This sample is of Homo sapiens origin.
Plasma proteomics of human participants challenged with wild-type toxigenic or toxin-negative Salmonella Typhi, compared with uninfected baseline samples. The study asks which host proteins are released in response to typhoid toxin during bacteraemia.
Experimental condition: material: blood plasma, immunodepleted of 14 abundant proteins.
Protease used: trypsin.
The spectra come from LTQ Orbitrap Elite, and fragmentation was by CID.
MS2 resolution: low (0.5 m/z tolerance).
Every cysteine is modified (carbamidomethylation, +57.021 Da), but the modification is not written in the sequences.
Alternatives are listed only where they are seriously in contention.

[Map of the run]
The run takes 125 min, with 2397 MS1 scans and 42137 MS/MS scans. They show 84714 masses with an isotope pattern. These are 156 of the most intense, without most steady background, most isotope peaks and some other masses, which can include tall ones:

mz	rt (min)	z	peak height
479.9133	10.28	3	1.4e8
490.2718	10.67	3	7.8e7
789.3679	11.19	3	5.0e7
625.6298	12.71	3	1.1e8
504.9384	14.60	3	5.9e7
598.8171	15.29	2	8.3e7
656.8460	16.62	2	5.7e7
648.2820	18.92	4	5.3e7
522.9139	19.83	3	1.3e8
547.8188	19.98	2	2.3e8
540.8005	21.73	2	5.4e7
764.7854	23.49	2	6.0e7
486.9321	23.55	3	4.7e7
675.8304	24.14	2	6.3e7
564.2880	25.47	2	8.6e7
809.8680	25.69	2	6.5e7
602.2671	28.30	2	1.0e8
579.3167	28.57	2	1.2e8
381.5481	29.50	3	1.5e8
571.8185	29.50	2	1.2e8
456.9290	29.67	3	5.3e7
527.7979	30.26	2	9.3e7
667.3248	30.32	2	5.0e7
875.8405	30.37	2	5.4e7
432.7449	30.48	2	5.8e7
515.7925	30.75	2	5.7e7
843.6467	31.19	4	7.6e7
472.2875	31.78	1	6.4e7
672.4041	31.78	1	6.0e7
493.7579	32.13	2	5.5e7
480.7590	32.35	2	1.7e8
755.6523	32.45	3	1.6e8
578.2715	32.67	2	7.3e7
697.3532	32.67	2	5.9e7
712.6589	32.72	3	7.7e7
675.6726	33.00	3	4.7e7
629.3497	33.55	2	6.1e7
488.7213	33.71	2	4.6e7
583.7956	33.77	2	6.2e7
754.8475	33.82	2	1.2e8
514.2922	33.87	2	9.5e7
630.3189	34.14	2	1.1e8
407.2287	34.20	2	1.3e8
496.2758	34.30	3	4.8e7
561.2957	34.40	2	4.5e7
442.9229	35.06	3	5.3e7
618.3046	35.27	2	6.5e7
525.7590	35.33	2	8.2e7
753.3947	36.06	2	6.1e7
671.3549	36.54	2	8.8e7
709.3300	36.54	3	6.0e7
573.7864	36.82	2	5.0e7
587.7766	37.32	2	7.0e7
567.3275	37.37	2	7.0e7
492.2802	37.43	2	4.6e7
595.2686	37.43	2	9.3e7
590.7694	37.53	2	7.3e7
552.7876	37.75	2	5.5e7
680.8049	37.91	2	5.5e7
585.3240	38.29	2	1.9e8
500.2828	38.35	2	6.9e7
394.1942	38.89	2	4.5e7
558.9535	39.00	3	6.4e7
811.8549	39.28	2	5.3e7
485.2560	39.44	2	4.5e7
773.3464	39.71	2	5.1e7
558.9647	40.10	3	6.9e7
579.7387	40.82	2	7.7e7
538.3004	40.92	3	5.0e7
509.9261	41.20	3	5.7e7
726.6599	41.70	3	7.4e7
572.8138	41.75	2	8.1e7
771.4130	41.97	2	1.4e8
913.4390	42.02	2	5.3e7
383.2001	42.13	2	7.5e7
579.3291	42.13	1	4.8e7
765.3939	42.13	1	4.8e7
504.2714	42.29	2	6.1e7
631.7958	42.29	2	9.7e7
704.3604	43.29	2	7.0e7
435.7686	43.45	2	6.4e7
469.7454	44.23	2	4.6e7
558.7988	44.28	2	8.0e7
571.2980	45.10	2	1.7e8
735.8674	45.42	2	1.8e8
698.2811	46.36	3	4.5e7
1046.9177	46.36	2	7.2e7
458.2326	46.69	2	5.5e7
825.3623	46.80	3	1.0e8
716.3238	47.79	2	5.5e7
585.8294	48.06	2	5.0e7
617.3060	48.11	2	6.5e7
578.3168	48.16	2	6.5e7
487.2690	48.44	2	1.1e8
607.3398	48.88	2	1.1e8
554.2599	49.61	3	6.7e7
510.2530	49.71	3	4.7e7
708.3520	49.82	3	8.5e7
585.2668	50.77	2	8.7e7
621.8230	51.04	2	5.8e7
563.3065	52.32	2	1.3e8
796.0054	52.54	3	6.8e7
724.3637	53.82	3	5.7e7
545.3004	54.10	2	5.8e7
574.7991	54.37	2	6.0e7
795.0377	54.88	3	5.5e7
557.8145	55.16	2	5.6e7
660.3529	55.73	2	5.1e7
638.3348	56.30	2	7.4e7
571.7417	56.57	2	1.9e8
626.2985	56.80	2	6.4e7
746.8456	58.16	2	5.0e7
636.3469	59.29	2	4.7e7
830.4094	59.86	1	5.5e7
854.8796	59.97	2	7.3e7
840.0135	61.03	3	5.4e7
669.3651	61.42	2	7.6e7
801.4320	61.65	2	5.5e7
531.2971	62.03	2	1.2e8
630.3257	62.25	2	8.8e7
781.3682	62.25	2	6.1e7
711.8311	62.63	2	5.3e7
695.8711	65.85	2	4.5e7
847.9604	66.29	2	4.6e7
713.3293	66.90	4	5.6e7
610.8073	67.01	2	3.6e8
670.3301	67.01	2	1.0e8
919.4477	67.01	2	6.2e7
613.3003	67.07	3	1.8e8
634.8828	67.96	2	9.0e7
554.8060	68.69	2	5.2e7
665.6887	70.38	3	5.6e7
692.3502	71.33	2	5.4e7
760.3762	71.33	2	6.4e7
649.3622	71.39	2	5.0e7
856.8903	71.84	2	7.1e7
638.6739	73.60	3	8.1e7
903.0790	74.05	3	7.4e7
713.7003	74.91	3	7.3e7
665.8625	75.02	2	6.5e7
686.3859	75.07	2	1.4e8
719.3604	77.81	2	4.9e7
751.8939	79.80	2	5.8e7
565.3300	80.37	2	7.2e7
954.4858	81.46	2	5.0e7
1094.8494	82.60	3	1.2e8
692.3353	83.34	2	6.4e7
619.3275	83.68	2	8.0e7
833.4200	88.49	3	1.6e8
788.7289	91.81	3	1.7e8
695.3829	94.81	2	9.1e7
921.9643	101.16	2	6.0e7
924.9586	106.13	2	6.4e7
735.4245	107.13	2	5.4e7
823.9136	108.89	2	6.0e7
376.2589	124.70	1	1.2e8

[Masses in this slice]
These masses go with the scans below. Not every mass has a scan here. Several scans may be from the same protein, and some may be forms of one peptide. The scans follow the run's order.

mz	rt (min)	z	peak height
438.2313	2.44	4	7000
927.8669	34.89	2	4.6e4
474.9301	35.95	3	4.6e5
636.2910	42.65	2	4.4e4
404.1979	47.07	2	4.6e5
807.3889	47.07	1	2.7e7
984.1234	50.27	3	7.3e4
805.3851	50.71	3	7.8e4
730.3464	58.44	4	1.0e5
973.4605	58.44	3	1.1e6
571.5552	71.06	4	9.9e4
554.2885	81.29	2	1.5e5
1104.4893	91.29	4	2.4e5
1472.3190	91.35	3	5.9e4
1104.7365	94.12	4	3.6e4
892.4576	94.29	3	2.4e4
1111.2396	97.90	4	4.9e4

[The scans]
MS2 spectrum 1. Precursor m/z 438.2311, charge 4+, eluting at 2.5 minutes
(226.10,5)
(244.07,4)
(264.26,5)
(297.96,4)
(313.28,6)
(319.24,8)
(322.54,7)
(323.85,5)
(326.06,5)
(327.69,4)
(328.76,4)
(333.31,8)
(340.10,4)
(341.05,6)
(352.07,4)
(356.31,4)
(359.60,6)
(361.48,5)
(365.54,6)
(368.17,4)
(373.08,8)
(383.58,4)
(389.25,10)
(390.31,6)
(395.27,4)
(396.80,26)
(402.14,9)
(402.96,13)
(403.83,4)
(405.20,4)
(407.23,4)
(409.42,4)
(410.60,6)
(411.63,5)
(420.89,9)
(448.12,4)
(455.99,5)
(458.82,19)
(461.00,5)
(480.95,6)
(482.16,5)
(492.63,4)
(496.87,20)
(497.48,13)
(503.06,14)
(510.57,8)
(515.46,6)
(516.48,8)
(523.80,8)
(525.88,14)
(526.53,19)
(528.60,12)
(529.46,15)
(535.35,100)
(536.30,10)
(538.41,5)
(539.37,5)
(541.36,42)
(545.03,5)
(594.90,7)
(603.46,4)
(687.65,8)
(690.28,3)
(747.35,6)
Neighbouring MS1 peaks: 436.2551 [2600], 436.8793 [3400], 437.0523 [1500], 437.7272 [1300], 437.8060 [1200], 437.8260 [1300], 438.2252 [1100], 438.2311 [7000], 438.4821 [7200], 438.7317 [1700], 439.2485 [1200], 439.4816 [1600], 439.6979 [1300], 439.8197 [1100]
Fragment ions: 535.35 [y8 2+], 402.96 [y9 3+ +H], 541.36 [y13 3+], 503.06 [y12 3+ or b12 3+]
Peptide call: KDNSVHWERPQ[Deamidated]KPK
Confidence: weak, 55%
Alternative assignments: KDN[Deamidated]SVHWERPQKPK, very weak, 10%

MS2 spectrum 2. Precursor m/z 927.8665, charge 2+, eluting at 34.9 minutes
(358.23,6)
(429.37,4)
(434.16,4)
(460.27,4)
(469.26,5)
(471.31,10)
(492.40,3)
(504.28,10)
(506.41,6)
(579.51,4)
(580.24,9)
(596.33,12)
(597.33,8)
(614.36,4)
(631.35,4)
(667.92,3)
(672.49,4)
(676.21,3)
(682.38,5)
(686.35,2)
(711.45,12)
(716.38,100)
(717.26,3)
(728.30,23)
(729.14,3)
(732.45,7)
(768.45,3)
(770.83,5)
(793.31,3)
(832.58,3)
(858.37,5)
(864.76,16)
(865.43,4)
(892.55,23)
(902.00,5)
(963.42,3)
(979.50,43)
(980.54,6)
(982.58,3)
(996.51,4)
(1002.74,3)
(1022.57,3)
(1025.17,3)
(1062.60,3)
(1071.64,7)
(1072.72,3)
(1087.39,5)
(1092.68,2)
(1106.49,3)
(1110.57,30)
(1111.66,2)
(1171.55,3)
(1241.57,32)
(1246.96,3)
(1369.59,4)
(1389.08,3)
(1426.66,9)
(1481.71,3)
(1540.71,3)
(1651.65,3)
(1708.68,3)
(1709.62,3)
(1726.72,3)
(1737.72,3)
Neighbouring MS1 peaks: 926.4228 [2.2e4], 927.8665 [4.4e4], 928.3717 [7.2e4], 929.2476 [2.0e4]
Fragment ions: 358.23 [y4], 471.31 [y5 +L], 631.35 [y6 +C], 732.45 [y7 +T], 892.55 [y8 +C], 979.50 [y9 +S], 1110.57 [y10 +M], 1241.57 [y11 +M], 1369.59 [y12 +Q], 1426.66 [y13 +G], 1540.71 [y14 +N], 1726.72 [y16 +GE], 429.37 [b4], 963.42 [b9], 1651.65 [b15], 1708.68 [b16 +G], 469.26 [b5-NH3], 596.33 [b6-H2O], 728.30 [b7-NH3], 858.37 [b8-H2O], 1106.49 [b10-NH3], 729.14 [b7-NH3 isotope], 980.54 [y9 isotope], 1111.66 [y10 isotope], 1709.62 [b16 isotope]
Peptide call: QGENGQMMSCTCLGN[Ammonia-loss]GK
Confidence: moderate, 70%

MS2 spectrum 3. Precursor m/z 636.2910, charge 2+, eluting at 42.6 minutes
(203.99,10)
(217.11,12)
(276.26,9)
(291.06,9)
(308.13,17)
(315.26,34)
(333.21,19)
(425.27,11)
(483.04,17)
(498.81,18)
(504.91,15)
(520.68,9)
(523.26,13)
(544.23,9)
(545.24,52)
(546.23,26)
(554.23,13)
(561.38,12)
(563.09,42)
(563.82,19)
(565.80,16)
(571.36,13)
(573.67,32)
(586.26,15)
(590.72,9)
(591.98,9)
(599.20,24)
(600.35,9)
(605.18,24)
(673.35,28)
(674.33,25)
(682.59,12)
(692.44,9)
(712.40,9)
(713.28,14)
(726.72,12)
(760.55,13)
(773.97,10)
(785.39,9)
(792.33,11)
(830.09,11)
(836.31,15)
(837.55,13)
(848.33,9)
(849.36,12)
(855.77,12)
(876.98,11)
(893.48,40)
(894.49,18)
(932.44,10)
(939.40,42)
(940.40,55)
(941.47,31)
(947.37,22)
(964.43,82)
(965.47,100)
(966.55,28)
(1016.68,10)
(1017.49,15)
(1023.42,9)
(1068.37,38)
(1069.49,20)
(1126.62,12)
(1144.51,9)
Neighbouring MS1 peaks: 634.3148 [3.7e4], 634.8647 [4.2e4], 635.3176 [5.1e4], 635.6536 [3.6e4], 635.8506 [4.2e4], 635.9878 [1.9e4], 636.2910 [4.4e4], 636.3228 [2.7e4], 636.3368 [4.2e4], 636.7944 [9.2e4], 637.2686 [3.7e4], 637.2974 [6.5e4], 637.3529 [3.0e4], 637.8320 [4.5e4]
Fragment ions: 203.99 [y2 +GK], 333.21 [y3 +E], 545.24 [y5 +PD], 673.35 [y6 +K], 836.31 [y7 +Y], 893.48 [y8 +G], 964.43 [y9 +A], 308.13 [b2 +FC], 599.20 [b5 +AGY], 939.40 [b8 +KPD], 1068.37 [b9 +E], 563.09 [y10 2+ or b10 2+], 600.35 [b5 isotope], 894.49 [y8 isotope], 1069.49 [b9 isotope]
Peptide call: FCAGYKPDEGK
Confidence: very strong, 99%

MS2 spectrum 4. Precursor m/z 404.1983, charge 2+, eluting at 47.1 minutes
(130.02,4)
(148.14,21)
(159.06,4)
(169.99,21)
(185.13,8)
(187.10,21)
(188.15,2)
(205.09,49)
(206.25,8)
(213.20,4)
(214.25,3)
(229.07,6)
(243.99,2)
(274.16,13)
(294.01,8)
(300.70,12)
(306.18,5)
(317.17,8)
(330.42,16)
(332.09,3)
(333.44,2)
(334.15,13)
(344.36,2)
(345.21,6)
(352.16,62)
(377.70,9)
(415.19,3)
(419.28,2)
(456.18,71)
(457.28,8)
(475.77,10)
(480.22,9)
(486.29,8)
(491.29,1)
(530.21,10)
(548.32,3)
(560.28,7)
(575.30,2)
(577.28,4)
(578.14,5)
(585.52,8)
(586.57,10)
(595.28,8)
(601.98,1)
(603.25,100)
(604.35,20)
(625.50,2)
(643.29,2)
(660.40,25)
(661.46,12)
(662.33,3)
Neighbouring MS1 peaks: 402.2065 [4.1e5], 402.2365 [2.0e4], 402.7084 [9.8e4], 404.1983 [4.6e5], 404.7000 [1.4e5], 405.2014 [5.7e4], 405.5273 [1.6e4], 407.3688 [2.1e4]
Fragment ions: 148.14 [y1 +E], 205.09 [y2 +G], 352.16 [y3 +F], 480.22 [y4 +Q], 595.28 [y5 +D], 213.20 [b2 +VI], 456.18 [b4 +DQ], 603.25 [b5 +F], 660.40 [b6 +G], 130.02 [y1-H2O], 187.10 [y2-H2O], 334.15 [y3-H2O], 577.28 [y5-H2O], 578.14 [y5-NH3], 643.29 [b6-NH3], 185.13 [a2], 575.30 [a5], 457.28 [b4 isotope], 604.35 [b5 isotope], 661.46 [b6 isotope]
Peptide call: VIDQFGE
Confidence: very strong, 99%

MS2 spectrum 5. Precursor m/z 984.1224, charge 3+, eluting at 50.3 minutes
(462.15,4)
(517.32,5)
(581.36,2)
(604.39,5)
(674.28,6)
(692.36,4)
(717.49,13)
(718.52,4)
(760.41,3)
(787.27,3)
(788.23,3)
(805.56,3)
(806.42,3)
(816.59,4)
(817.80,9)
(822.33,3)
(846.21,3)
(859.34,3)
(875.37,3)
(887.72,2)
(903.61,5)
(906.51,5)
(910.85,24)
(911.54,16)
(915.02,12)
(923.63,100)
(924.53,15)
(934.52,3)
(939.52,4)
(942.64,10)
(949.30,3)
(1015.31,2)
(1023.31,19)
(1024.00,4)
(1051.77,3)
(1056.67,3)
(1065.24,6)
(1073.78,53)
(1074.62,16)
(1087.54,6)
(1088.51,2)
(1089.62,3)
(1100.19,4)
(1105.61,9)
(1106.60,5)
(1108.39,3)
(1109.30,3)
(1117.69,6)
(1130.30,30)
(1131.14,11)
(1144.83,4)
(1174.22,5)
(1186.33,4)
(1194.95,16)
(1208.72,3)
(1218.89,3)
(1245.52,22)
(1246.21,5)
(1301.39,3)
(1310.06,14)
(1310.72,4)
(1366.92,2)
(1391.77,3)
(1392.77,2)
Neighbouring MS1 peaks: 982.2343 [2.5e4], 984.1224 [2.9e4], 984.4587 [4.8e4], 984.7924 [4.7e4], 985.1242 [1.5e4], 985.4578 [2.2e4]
Fragment ions: 517.32 [y6], 604.39 [y7 +S], 717.49 [y8 +L], 816.59 [y9 +V], 887.72 [y10 +A], 1391.77 [y14], 817.80 [y17 2+ +GGK], 923.63 [y19 2+ +PD], 1023.31 [y21 2+ +AQ], 1073.78 [y22 2+ +T], 1130.30 [y23 2+ +I], 1194.95 [y24 2+ +E], 1245.52 [y25 2+ +T], 1310.06 [y26 2+ +E], 462.15 [b3 +NW[Dioxidation]E], 692.36 [b5 +TE], 805.56 [b6 +I], 906.51 [b7 +T], 1105.61 [b9 +AQ], 1117.69 [b20 2+], 1174.22 [b21 2+ +L], 1246.21 [b23 2+ +SG], 1087.54 [b9-H2O], 718.52 [y8 isotope], 1106.60 [b9 isotope], 1392.77 [y14 isotope]
Peptide call: NW[Dioxidation]ETEITAQPDGGKTENCAVLSGAANGK
Confidence: strong, 85%

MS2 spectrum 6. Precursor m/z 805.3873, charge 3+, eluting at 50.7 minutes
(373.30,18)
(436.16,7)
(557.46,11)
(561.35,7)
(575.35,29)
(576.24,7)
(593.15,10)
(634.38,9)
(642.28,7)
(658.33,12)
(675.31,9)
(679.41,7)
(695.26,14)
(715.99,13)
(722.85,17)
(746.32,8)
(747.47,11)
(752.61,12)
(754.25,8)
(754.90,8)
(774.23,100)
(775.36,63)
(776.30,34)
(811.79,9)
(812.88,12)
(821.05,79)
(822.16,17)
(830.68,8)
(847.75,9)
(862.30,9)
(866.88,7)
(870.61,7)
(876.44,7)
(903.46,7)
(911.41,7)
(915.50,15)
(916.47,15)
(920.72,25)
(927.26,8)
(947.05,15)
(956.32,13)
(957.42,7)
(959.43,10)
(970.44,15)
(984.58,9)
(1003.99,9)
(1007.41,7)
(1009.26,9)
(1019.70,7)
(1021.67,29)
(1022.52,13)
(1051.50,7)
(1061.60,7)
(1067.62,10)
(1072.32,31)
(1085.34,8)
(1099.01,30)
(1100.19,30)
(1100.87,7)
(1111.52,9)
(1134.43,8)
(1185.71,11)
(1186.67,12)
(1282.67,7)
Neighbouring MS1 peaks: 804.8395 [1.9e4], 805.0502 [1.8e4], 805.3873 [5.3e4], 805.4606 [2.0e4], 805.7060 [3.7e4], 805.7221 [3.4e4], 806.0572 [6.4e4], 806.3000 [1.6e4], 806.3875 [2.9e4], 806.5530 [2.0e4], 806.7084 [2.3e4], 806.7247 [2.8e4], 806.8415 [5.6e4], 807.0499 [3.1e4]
Fragment ions: 373.30 [y3 +TPR], 575.35 [y5 +AM], 722.85 [y13 2+], 821.05 [y15 2+ +PV], 774.23 [b6], 436.16 [b7 2+ +P], 970.44 [b8 +V], 658.33 [b11 2+ +CGQ], 956.32 [b17 2+], 1021.67 [b18 2+ +M], 1072.32 [b19 2+ +T], 984.58 [y9-H2O], 911.41 [b16-H2O 2+], 947.05 [b17-H2O 2+], 1111.52 [b20-H2O 2+], 746.32 [a6], 920.72 [b16 2+ or y17 2+], 576.24 [y5 isotope]
Peptide call: RQECSIPVCGQD[Dehydrated]QVTVAMTPR
Confidence: weak, 60%
Alternative assignments: RQECSIPVCGQDQVT[Dehydrated]VAMTPR, very weak, 10%

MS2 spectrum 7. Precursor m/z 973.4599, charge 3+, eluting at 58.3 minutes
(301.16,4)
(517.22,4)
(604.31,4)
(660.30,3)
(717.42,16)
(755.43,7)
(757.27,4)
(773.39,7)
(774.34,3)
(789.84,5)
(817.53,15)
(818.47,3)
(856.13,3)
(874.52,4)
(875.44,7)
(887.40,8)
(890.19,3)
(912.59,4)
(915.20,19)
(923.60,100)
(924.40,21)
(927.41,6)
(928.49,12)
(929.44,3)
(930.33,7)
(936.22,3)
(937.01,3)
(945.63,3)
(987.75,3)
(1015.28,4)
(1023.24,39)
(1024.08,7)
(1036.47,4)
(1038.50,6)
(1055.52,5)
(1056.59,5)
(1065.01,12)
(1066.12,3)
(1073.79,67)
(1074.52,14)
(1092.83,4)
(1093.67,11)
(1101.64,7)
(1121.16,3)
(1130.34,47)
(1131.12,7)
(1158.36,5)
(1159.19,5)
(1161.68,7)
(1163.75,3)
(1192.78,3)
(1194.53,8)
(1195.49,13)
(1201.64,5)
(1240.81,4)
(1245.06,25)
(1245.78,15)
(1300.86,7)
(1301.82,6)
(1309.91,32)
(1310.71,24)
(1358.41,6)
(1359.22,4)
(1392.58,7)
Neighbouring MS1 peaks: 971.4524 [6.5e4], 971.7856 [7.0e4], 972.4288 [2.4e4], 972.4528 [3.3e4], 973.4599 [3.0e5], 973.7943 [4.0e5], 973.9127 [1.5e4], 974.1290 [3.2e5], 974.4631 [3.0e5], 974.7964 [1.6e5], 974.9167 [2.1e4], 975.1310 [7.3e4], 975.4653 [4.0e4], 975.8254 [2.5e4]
Against scan 5, the neutral mass is about 31.99 Da lighter. The peaks in common include that scan's y17 2+, y19 2+, y21 2+, y22 2+, y23 2+, y24 2+, y25 2+ and y26 2+. Moved by the same mass, divided by the ion's charge: that scan's b5 to 660.30, b6 to 773.39, b7 to 874.52, b20 2+ to 1101.64, b21 2+ to 1158.36.
Fragment ions: 517.22 [y6], 604.31 [y7 +S], 717.42 [y8 +L], 887.40 [y10 +AV], 1161.68 [y12 +NC], 817.53 [y17 2+], 923.60 [y19 2+ +PD], 987.75 [y20 2+ +Q], 1023.24 [y21 2+ +A], 1073.79 [y22 2+ +T], 1130.34 [y23 2+ +I], 1194.53 [y24 2+ +E], 1245.06 [y25 2+ +T], 1309.91 [y26 2+ +E], 660.30 [b5], 773.39 [b6 +I], 874.52 [b7 +T], 945.63 [b8 +A], 1101.64 [b20 2+], 1158.36 [b21 2+ +L], 1201.64 [b22 2+ +S], 1358.41 [b26 2+], 928.49 [b8-NH3], 1055.52 [b9-H2O], 1056.59 [b9-NH3], 774.34 [b6 isotope], 929.44 [b8-NH3 isotope]
Peptide call: NWETEITAQPDGGKTENCAVLSGAANGK
Confidence: very strong, 99%

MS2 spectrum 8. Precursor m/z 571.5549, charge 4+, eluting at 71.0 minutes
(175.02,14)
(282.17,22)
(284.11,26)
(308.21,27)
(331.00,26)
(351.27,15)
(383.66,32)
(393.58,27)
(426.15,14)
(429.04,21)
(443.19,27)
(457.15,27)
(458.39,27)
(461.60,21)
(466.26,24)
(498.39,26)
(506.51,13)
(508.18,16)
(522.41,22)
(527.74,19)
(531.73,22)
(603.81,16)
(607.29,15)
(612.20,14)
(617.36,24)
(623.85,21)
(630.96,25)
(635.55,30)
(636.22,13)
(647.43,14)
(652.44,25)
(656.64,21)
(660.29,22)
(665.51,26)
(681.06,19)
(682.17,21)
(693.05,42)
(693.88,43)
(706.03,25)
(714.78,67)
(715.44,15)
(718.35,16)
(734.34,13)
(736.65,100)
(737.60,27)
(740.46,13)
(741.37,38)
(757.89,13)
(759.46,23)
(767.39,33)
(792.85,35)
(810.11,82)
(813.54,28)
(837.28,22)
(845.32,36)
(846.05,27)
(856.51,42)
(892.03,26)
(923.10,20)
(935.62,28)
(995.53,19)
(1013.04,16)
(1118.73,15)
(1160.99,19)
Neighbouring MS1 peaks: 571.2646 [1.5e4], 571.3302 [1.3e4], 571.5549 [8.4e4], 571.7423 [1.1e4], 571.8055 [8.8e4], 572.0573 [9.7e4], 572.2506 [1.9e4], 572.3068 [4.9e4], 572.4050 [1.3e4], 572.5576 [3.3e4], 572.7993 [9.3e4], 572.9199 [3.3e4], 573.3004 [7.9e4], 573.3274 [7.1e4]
Fragment ions: 175.02 [y1 +R], 660.29 [y5], 759.46 [y6 +V], 856.51 [y7 +P], 635.55 [y10 2+ +YIH], 693.05 [y11 2+ +D], 736.65 [y12 2+ +S], 810.11 [y13 2+ +F], 845.32 [y14 2+ +A], 665.51 [b6], 508.18 [b9 2+ +FSD], 741.37 [y6-H2O], 647.43 [b6-H2O], 714.78 [b12 2+ or y18 3+]
Peptide call: [Formyl]-LKKPVAFSDYIHPVCLPDR
Confidence: moderate, 75%

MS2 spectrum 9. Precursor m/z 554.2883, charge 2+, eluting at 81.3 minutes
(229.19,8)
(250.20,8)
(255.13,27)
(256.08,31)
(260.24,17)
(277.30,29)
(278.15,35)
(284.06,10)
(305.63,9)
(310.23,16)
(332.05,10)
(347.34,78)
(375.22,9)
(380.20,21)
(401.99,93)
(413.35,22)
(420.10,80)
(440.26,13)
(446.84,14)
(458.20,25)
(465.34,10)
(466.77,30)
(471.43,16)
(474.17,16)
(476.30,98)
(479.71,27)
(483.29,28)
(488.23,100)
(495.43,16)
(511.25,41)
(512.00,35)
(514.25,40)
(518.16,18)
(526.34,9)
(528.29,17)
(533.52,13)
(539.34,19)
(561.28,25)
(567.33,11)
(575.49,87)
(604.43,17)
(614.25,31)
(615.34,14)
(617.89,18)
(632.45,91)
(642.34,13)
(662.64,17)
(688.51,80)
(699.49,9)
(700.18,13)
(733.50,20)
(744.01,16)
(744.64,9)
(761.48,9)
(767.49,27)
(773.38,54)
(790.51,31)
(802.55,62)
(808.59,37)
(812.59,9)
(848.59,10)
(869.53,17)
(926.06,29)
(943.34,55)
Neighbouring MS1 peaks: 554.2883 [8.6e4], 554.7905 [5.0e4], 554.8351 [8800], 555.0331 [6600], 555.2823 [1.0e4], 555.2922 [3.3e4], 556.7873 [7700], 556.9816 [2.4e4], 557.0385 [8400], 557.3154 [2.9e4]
Fragment ions: 260.24 [y2 +LK], 347.34 [y3 +S], 476.30 [y4 +E], 575.49 [y5 +V], 688.51 [y6 +L], 802.55 [y7 +N], 401.99 [y7 2+], 420.10 [b3 +[Formyl]-NYN], 632.45 [b5 +LV], 761.48 [b6 +E], 848.59 [b7 +S], 278.15 [a2]
Peptide call: [Formyl]-NYNLVESLK
Confidence: strong, 90%

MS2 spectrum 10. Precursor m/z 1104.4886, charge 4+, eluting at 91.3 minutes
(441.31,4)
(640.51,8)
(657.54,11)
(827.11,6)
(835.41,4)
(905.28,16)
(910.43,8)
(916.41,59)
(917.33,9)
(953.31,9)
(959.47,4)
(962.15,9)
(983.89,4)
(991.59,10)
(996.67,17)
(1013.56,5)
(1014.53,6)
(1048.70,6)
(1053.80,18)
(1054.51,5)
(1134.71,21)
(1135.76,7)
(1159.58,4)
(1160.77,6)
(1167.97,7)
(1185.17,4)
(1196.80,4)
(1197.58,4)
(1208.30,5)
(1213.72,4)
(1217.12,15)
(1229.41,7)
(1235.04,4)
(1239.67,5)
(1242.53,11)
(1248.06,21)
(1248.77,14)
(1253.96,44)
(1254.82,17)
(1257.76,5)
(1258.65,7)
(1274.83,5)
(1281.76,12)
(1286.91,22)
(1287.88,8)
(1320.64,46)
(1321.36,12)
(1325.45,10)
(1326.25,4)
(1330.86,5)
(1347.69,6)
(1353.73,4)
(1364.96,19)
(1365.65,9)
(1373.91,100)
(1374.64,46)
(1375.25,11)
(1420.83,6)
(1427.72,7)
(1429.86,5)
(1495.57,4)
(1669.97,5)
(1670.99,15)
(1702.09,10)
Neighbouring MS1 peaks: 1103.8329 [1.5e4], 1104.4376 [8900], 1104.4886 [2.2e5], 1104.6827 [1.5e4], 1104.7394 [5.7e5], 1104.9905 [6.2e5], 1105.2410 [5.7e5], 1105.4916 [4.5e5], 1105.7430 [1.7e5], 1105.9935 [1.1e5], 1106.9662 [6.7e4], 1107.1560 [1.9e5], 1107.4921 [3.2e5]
Fragment ions: 905.28 [y15 2+], 1159.58 [y19 2+], 1217.12 [y20 2+ +D], 1274.83 [y21 2+ +D], 1325.45 [y22 2+ +T], 1373.91 [y23 2+ +P], 916.41 [y23 3+], 1053.80 [y27 3+], 1134.71 [y29 3+ +NE], 1253.96 [y33 3+], 1286.91 [y34 3+ +V], 1320.64 [y35 3+ +T], 657.54 [b6], 1014.53 [b10], 1257.76 [b12 +NE], 1427.72 [b14 +GL], 1669.97 [b16 +NQ], 1239.67 [b12-H2O], 996.67 [b10-H2O or y25 3+], 1364.96 [y23-H2O 2+ or y23-NH3 2+]
Peptide call: EEVVTVGNSVNEGLNQPTDDSCFDPYTVSHYAVGDEWER
Confidence: strong, 90%

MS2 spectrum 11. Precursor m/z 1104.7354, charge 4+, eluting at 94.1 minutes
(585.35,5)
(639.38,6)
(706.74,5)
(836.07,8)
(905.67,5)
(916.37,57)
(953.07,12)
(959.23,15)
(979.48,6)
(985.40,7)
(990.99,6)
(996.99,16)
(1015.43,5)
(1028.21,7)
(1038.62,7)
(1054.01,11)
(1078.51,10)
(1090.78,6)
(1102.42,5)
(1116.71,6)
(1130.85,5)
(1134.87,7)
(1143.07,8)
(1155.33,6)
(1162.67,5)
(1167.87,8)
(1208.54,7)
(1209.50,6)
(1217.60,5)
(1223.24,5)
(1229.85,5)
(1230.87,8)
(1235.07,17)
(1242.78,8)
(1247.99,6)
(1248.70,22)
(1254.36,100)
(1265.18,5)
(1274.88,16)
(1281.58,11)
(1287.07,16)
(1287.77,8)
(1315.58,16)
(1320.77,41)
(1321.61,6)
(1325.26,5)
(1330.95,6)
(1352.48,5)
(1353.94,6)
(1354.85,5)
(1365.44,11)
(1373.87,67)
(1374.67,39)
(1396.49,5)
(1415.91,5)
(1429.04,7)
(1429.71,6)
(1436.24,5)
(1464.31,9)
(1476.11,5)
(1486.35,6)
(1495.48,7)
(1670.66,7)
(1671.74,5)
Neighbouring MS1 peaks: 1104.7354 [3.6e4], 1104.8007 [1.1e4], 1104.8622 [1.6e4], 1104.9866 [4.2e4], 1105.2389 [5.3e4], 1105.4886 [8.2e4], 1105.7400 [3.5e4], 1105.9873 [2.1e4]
Fragment ions: 1274.88 [y21 2+], 1325.26 [y22 2+ +T], 1373.87 [y23 2+ +P], 959.23 [y24 3+ +Q], 996.99 [y25 3+ +N], 1167.87 [y30 3+], 1235.07 [y32 3+ +N[Deamidated]S], 1287.07 [y34 3+ +VG], 1320.77 [y35 3+ +T], 1015.43 [b10], 1315.58 [b13 +NEG], 1670.66 [b16 +LNQ], 639.38 [b6-H2O], 916.37 [b9 or y23 3+], 953.07 [y24-H2O 3+ or y24-NH3 3+], 1671.74 [b16 isotope]
Peptide call: EEVVTVGN[Deamidated]SVNEGLNQPTDDSCFDPYTVSHYAVGDEWER
Confidence: weak, 40%
Alternative assignments: EEVVTVGNSVN[Deamidated]EGLNQPTDDSCFDPYTVSHYAVGDEWER, very weak, 10%

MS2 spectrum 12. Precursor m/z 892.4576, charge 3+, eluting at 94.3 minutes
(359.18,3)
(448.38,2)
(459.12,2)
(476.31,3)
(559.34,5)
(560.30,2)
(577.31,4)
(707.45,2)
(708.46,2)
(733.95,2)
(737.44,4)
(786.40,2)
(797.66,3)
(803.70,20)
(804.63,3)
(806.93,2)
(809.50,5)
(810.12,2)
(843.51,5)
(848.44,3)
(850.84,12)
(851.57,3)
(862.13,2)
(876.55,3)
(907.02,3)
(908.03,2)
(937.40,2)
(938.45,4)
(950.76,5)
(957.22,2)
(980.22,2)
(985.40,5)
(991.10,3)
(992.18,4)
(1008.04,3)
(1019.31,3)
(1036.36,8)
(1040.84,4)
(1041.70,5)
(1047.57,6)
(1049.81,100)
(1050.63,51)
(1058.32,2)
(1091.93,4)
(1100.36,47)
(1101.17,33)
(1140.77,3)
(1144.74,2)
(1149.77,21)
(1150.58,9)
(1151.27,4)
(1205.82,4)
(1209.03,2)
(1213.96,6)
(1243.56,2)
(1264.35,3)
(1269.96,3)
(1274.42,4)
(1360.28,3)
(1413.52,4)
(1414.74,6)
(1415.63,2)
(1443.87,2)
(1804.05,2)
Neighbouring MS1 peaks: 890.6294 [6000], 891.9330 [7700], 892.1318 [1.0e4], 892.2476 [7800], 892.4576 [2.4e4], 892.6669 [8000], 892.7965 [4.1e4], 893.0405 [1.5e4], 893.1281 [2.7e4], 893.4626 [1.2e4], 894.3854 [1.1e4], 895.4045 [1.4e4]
Fragment ions: 737.44 [y6], 1047.57 [y9 +PNV], 1144.74 [y10 +P], 850.84 [y15 2+], 1049.81 [y19 2+], 1100.36 [y20 2+ +T], 1149.77 [y21 2+ +V], 476.31 [b4], 577.31 [b5 +T], 1414.74 [y12-NH3], 359.18 [b3-H2O], 559.34 [b5-H2O], 1415.63 [y12-NH3 isotope]
Peptide call: FTQVTPTSLSAQ[Ammonia-loss]WTPPNVQLTGYR
Confidence: very weak, 30%
Alternative assignments: FTQVTPTSLSAQWTPPN[Ammonia-loss]VQLTGYR, very weak, 15%

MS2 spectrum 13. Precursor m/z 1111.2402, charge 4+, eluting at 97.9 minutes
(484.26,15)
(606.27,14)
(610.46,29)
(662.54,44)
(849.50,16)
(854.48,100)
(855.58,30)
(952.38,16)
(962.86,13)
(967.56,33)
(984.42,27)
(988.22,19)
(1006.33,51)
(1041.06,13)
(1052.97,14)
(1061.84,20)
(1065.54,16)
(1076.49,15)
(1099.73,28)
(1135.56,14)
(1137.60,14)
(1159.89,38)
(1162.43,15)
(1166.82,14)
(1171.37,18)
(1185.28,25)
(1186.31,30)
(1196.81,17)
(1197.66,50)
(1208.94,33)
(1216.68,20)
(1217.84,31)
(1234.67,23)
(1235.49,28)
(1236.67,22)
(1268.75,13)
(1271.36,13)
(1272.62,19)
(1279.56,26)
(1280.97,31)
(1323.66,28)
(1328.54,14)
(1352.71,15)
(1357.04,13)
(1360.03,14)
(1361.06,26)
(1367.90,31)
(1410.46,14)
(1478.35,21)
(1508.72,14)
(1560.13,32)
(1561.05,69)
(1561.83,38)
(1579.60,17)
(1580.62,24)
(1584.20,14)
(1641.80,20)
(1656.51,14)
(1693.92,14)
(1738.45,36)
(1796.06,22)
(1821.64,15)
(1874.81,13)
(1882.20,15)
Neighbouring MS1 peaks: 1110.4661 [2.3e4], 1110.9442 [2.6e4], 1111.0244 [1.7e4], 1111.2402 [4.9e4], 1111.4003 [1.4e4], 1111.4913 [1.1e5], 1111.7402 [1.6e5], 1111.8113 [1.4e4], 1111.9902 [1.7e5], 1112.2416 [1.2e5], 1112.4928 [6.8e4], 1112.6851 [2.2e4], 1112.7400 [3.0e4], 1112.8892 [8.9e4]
Fragment ions: 610.46 [y5], 854.48 [y7 +PF], 967.56 [y8 +L], 484.26 [y8 2+], 1323.66 [y11 +PCV], 662.54 [y11 2+], 1216.68 [y22 2+], 1561.05 [y28 2+], 1235.49 [b11], 1171.37 [b21 2+], 1280.97 [b23 2+ +YG], 1410.46 [b26 2+ +GNS], 1560.13 [b29 2+ +NGE], 1738.45 [b32 2+ +PCV], 855.58 [y7 isotope], 1236.67 [b11 isotope]
Peptide call: QMLCTCLGN[Deamidated]GVSCQETAVTQTYGGNSNGEPCVLPFTYNGR
Confidence: weak, 40%
Alternative assignments: Q[Deamidated]MLCTCLGNGVSCQETAVTQTYGGNSNGEPCVLPFTYNGR, very weak, 5%; QMLCTCLGNGVSCQ[Deamidated]ETAVTQTYGGNSNGEPCVLPFTYNGR, very weak, 5%

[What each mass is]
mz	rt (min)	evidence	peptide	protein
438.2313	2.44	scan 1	KDNSVHWERPQ[Deamidated]KPK (uncertain)	A2M, if the peptide is right
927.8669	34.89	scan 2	QGENGQMMSCTCLGN[Ammonia-loss]GK (uncertain)	FN1, if the peptide is right
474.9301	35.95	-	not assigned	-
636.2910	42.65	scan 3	FCAGYKPDEGK	F2
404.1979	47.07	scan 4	VIDQFGE	F2 (or a close relative)
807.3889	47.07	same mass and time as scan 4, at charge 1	VIDQFGE	F2 (or a close relative)
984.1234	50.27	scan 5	NW[Dioxidation]ETEITAQPDGGKTENCAVLSGAANGK	CLEC3B
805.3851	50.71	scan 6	RQECSIPVCGQD[Dehydrated]QVTVAMTPR (uncertain)	F2, if the peptide is right
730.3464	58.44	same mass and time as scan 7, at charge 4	NWETEITAQPDGGKTENCAVLSGAANGK	CLEC3B
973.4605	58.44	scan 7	NWETEITAQPDGGKTENCAVLSGAANGK	CLEC3B
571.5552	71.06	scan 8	[Formyl]-LKKPVAFSDYIHPVCLPDR (uncertain)	F2, if the peptide is right
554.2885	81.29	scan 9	[Formyl]-NYNLVESLK	SERPIND1
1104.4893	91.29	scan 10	EEVVTVGNSVNEGLNQPTDDSCFDPYTVSHYAVGDEWER	FN1
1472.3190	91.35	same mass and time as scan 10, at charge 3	EEVVTVGNSVNEGLNQPTDDSCFDPYTVSHYAVGDEWER	FN1
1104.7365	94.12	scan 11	EEVVTVGN[Deamidated]SVNEGLNQPTDDSCFDPYTVSHYAVGDEWER (only a guess)	FN1, if the peptide is right
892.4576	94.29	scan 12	FTQVTPTSLSAQ[Ammonia-loss]WTPPNVQLTGYR (only a guess)	FN1, if the peptide is right
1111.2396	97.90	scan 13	QMLCTCLGN[Deamidated]GVSCQETAVTQTYGGNSNGEPCVLPFTYNGR (only a guess)	FN1, if the peptide is right

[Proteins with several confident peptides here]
- Scans 3 and 4: 2 peptides of Prothrombin (F2, P00734). These scans cover residues 549-559 and 616-622 of its 622 residues. 1 of the peptides could also come from a close relative. Scans 6 and 8 may belong here too.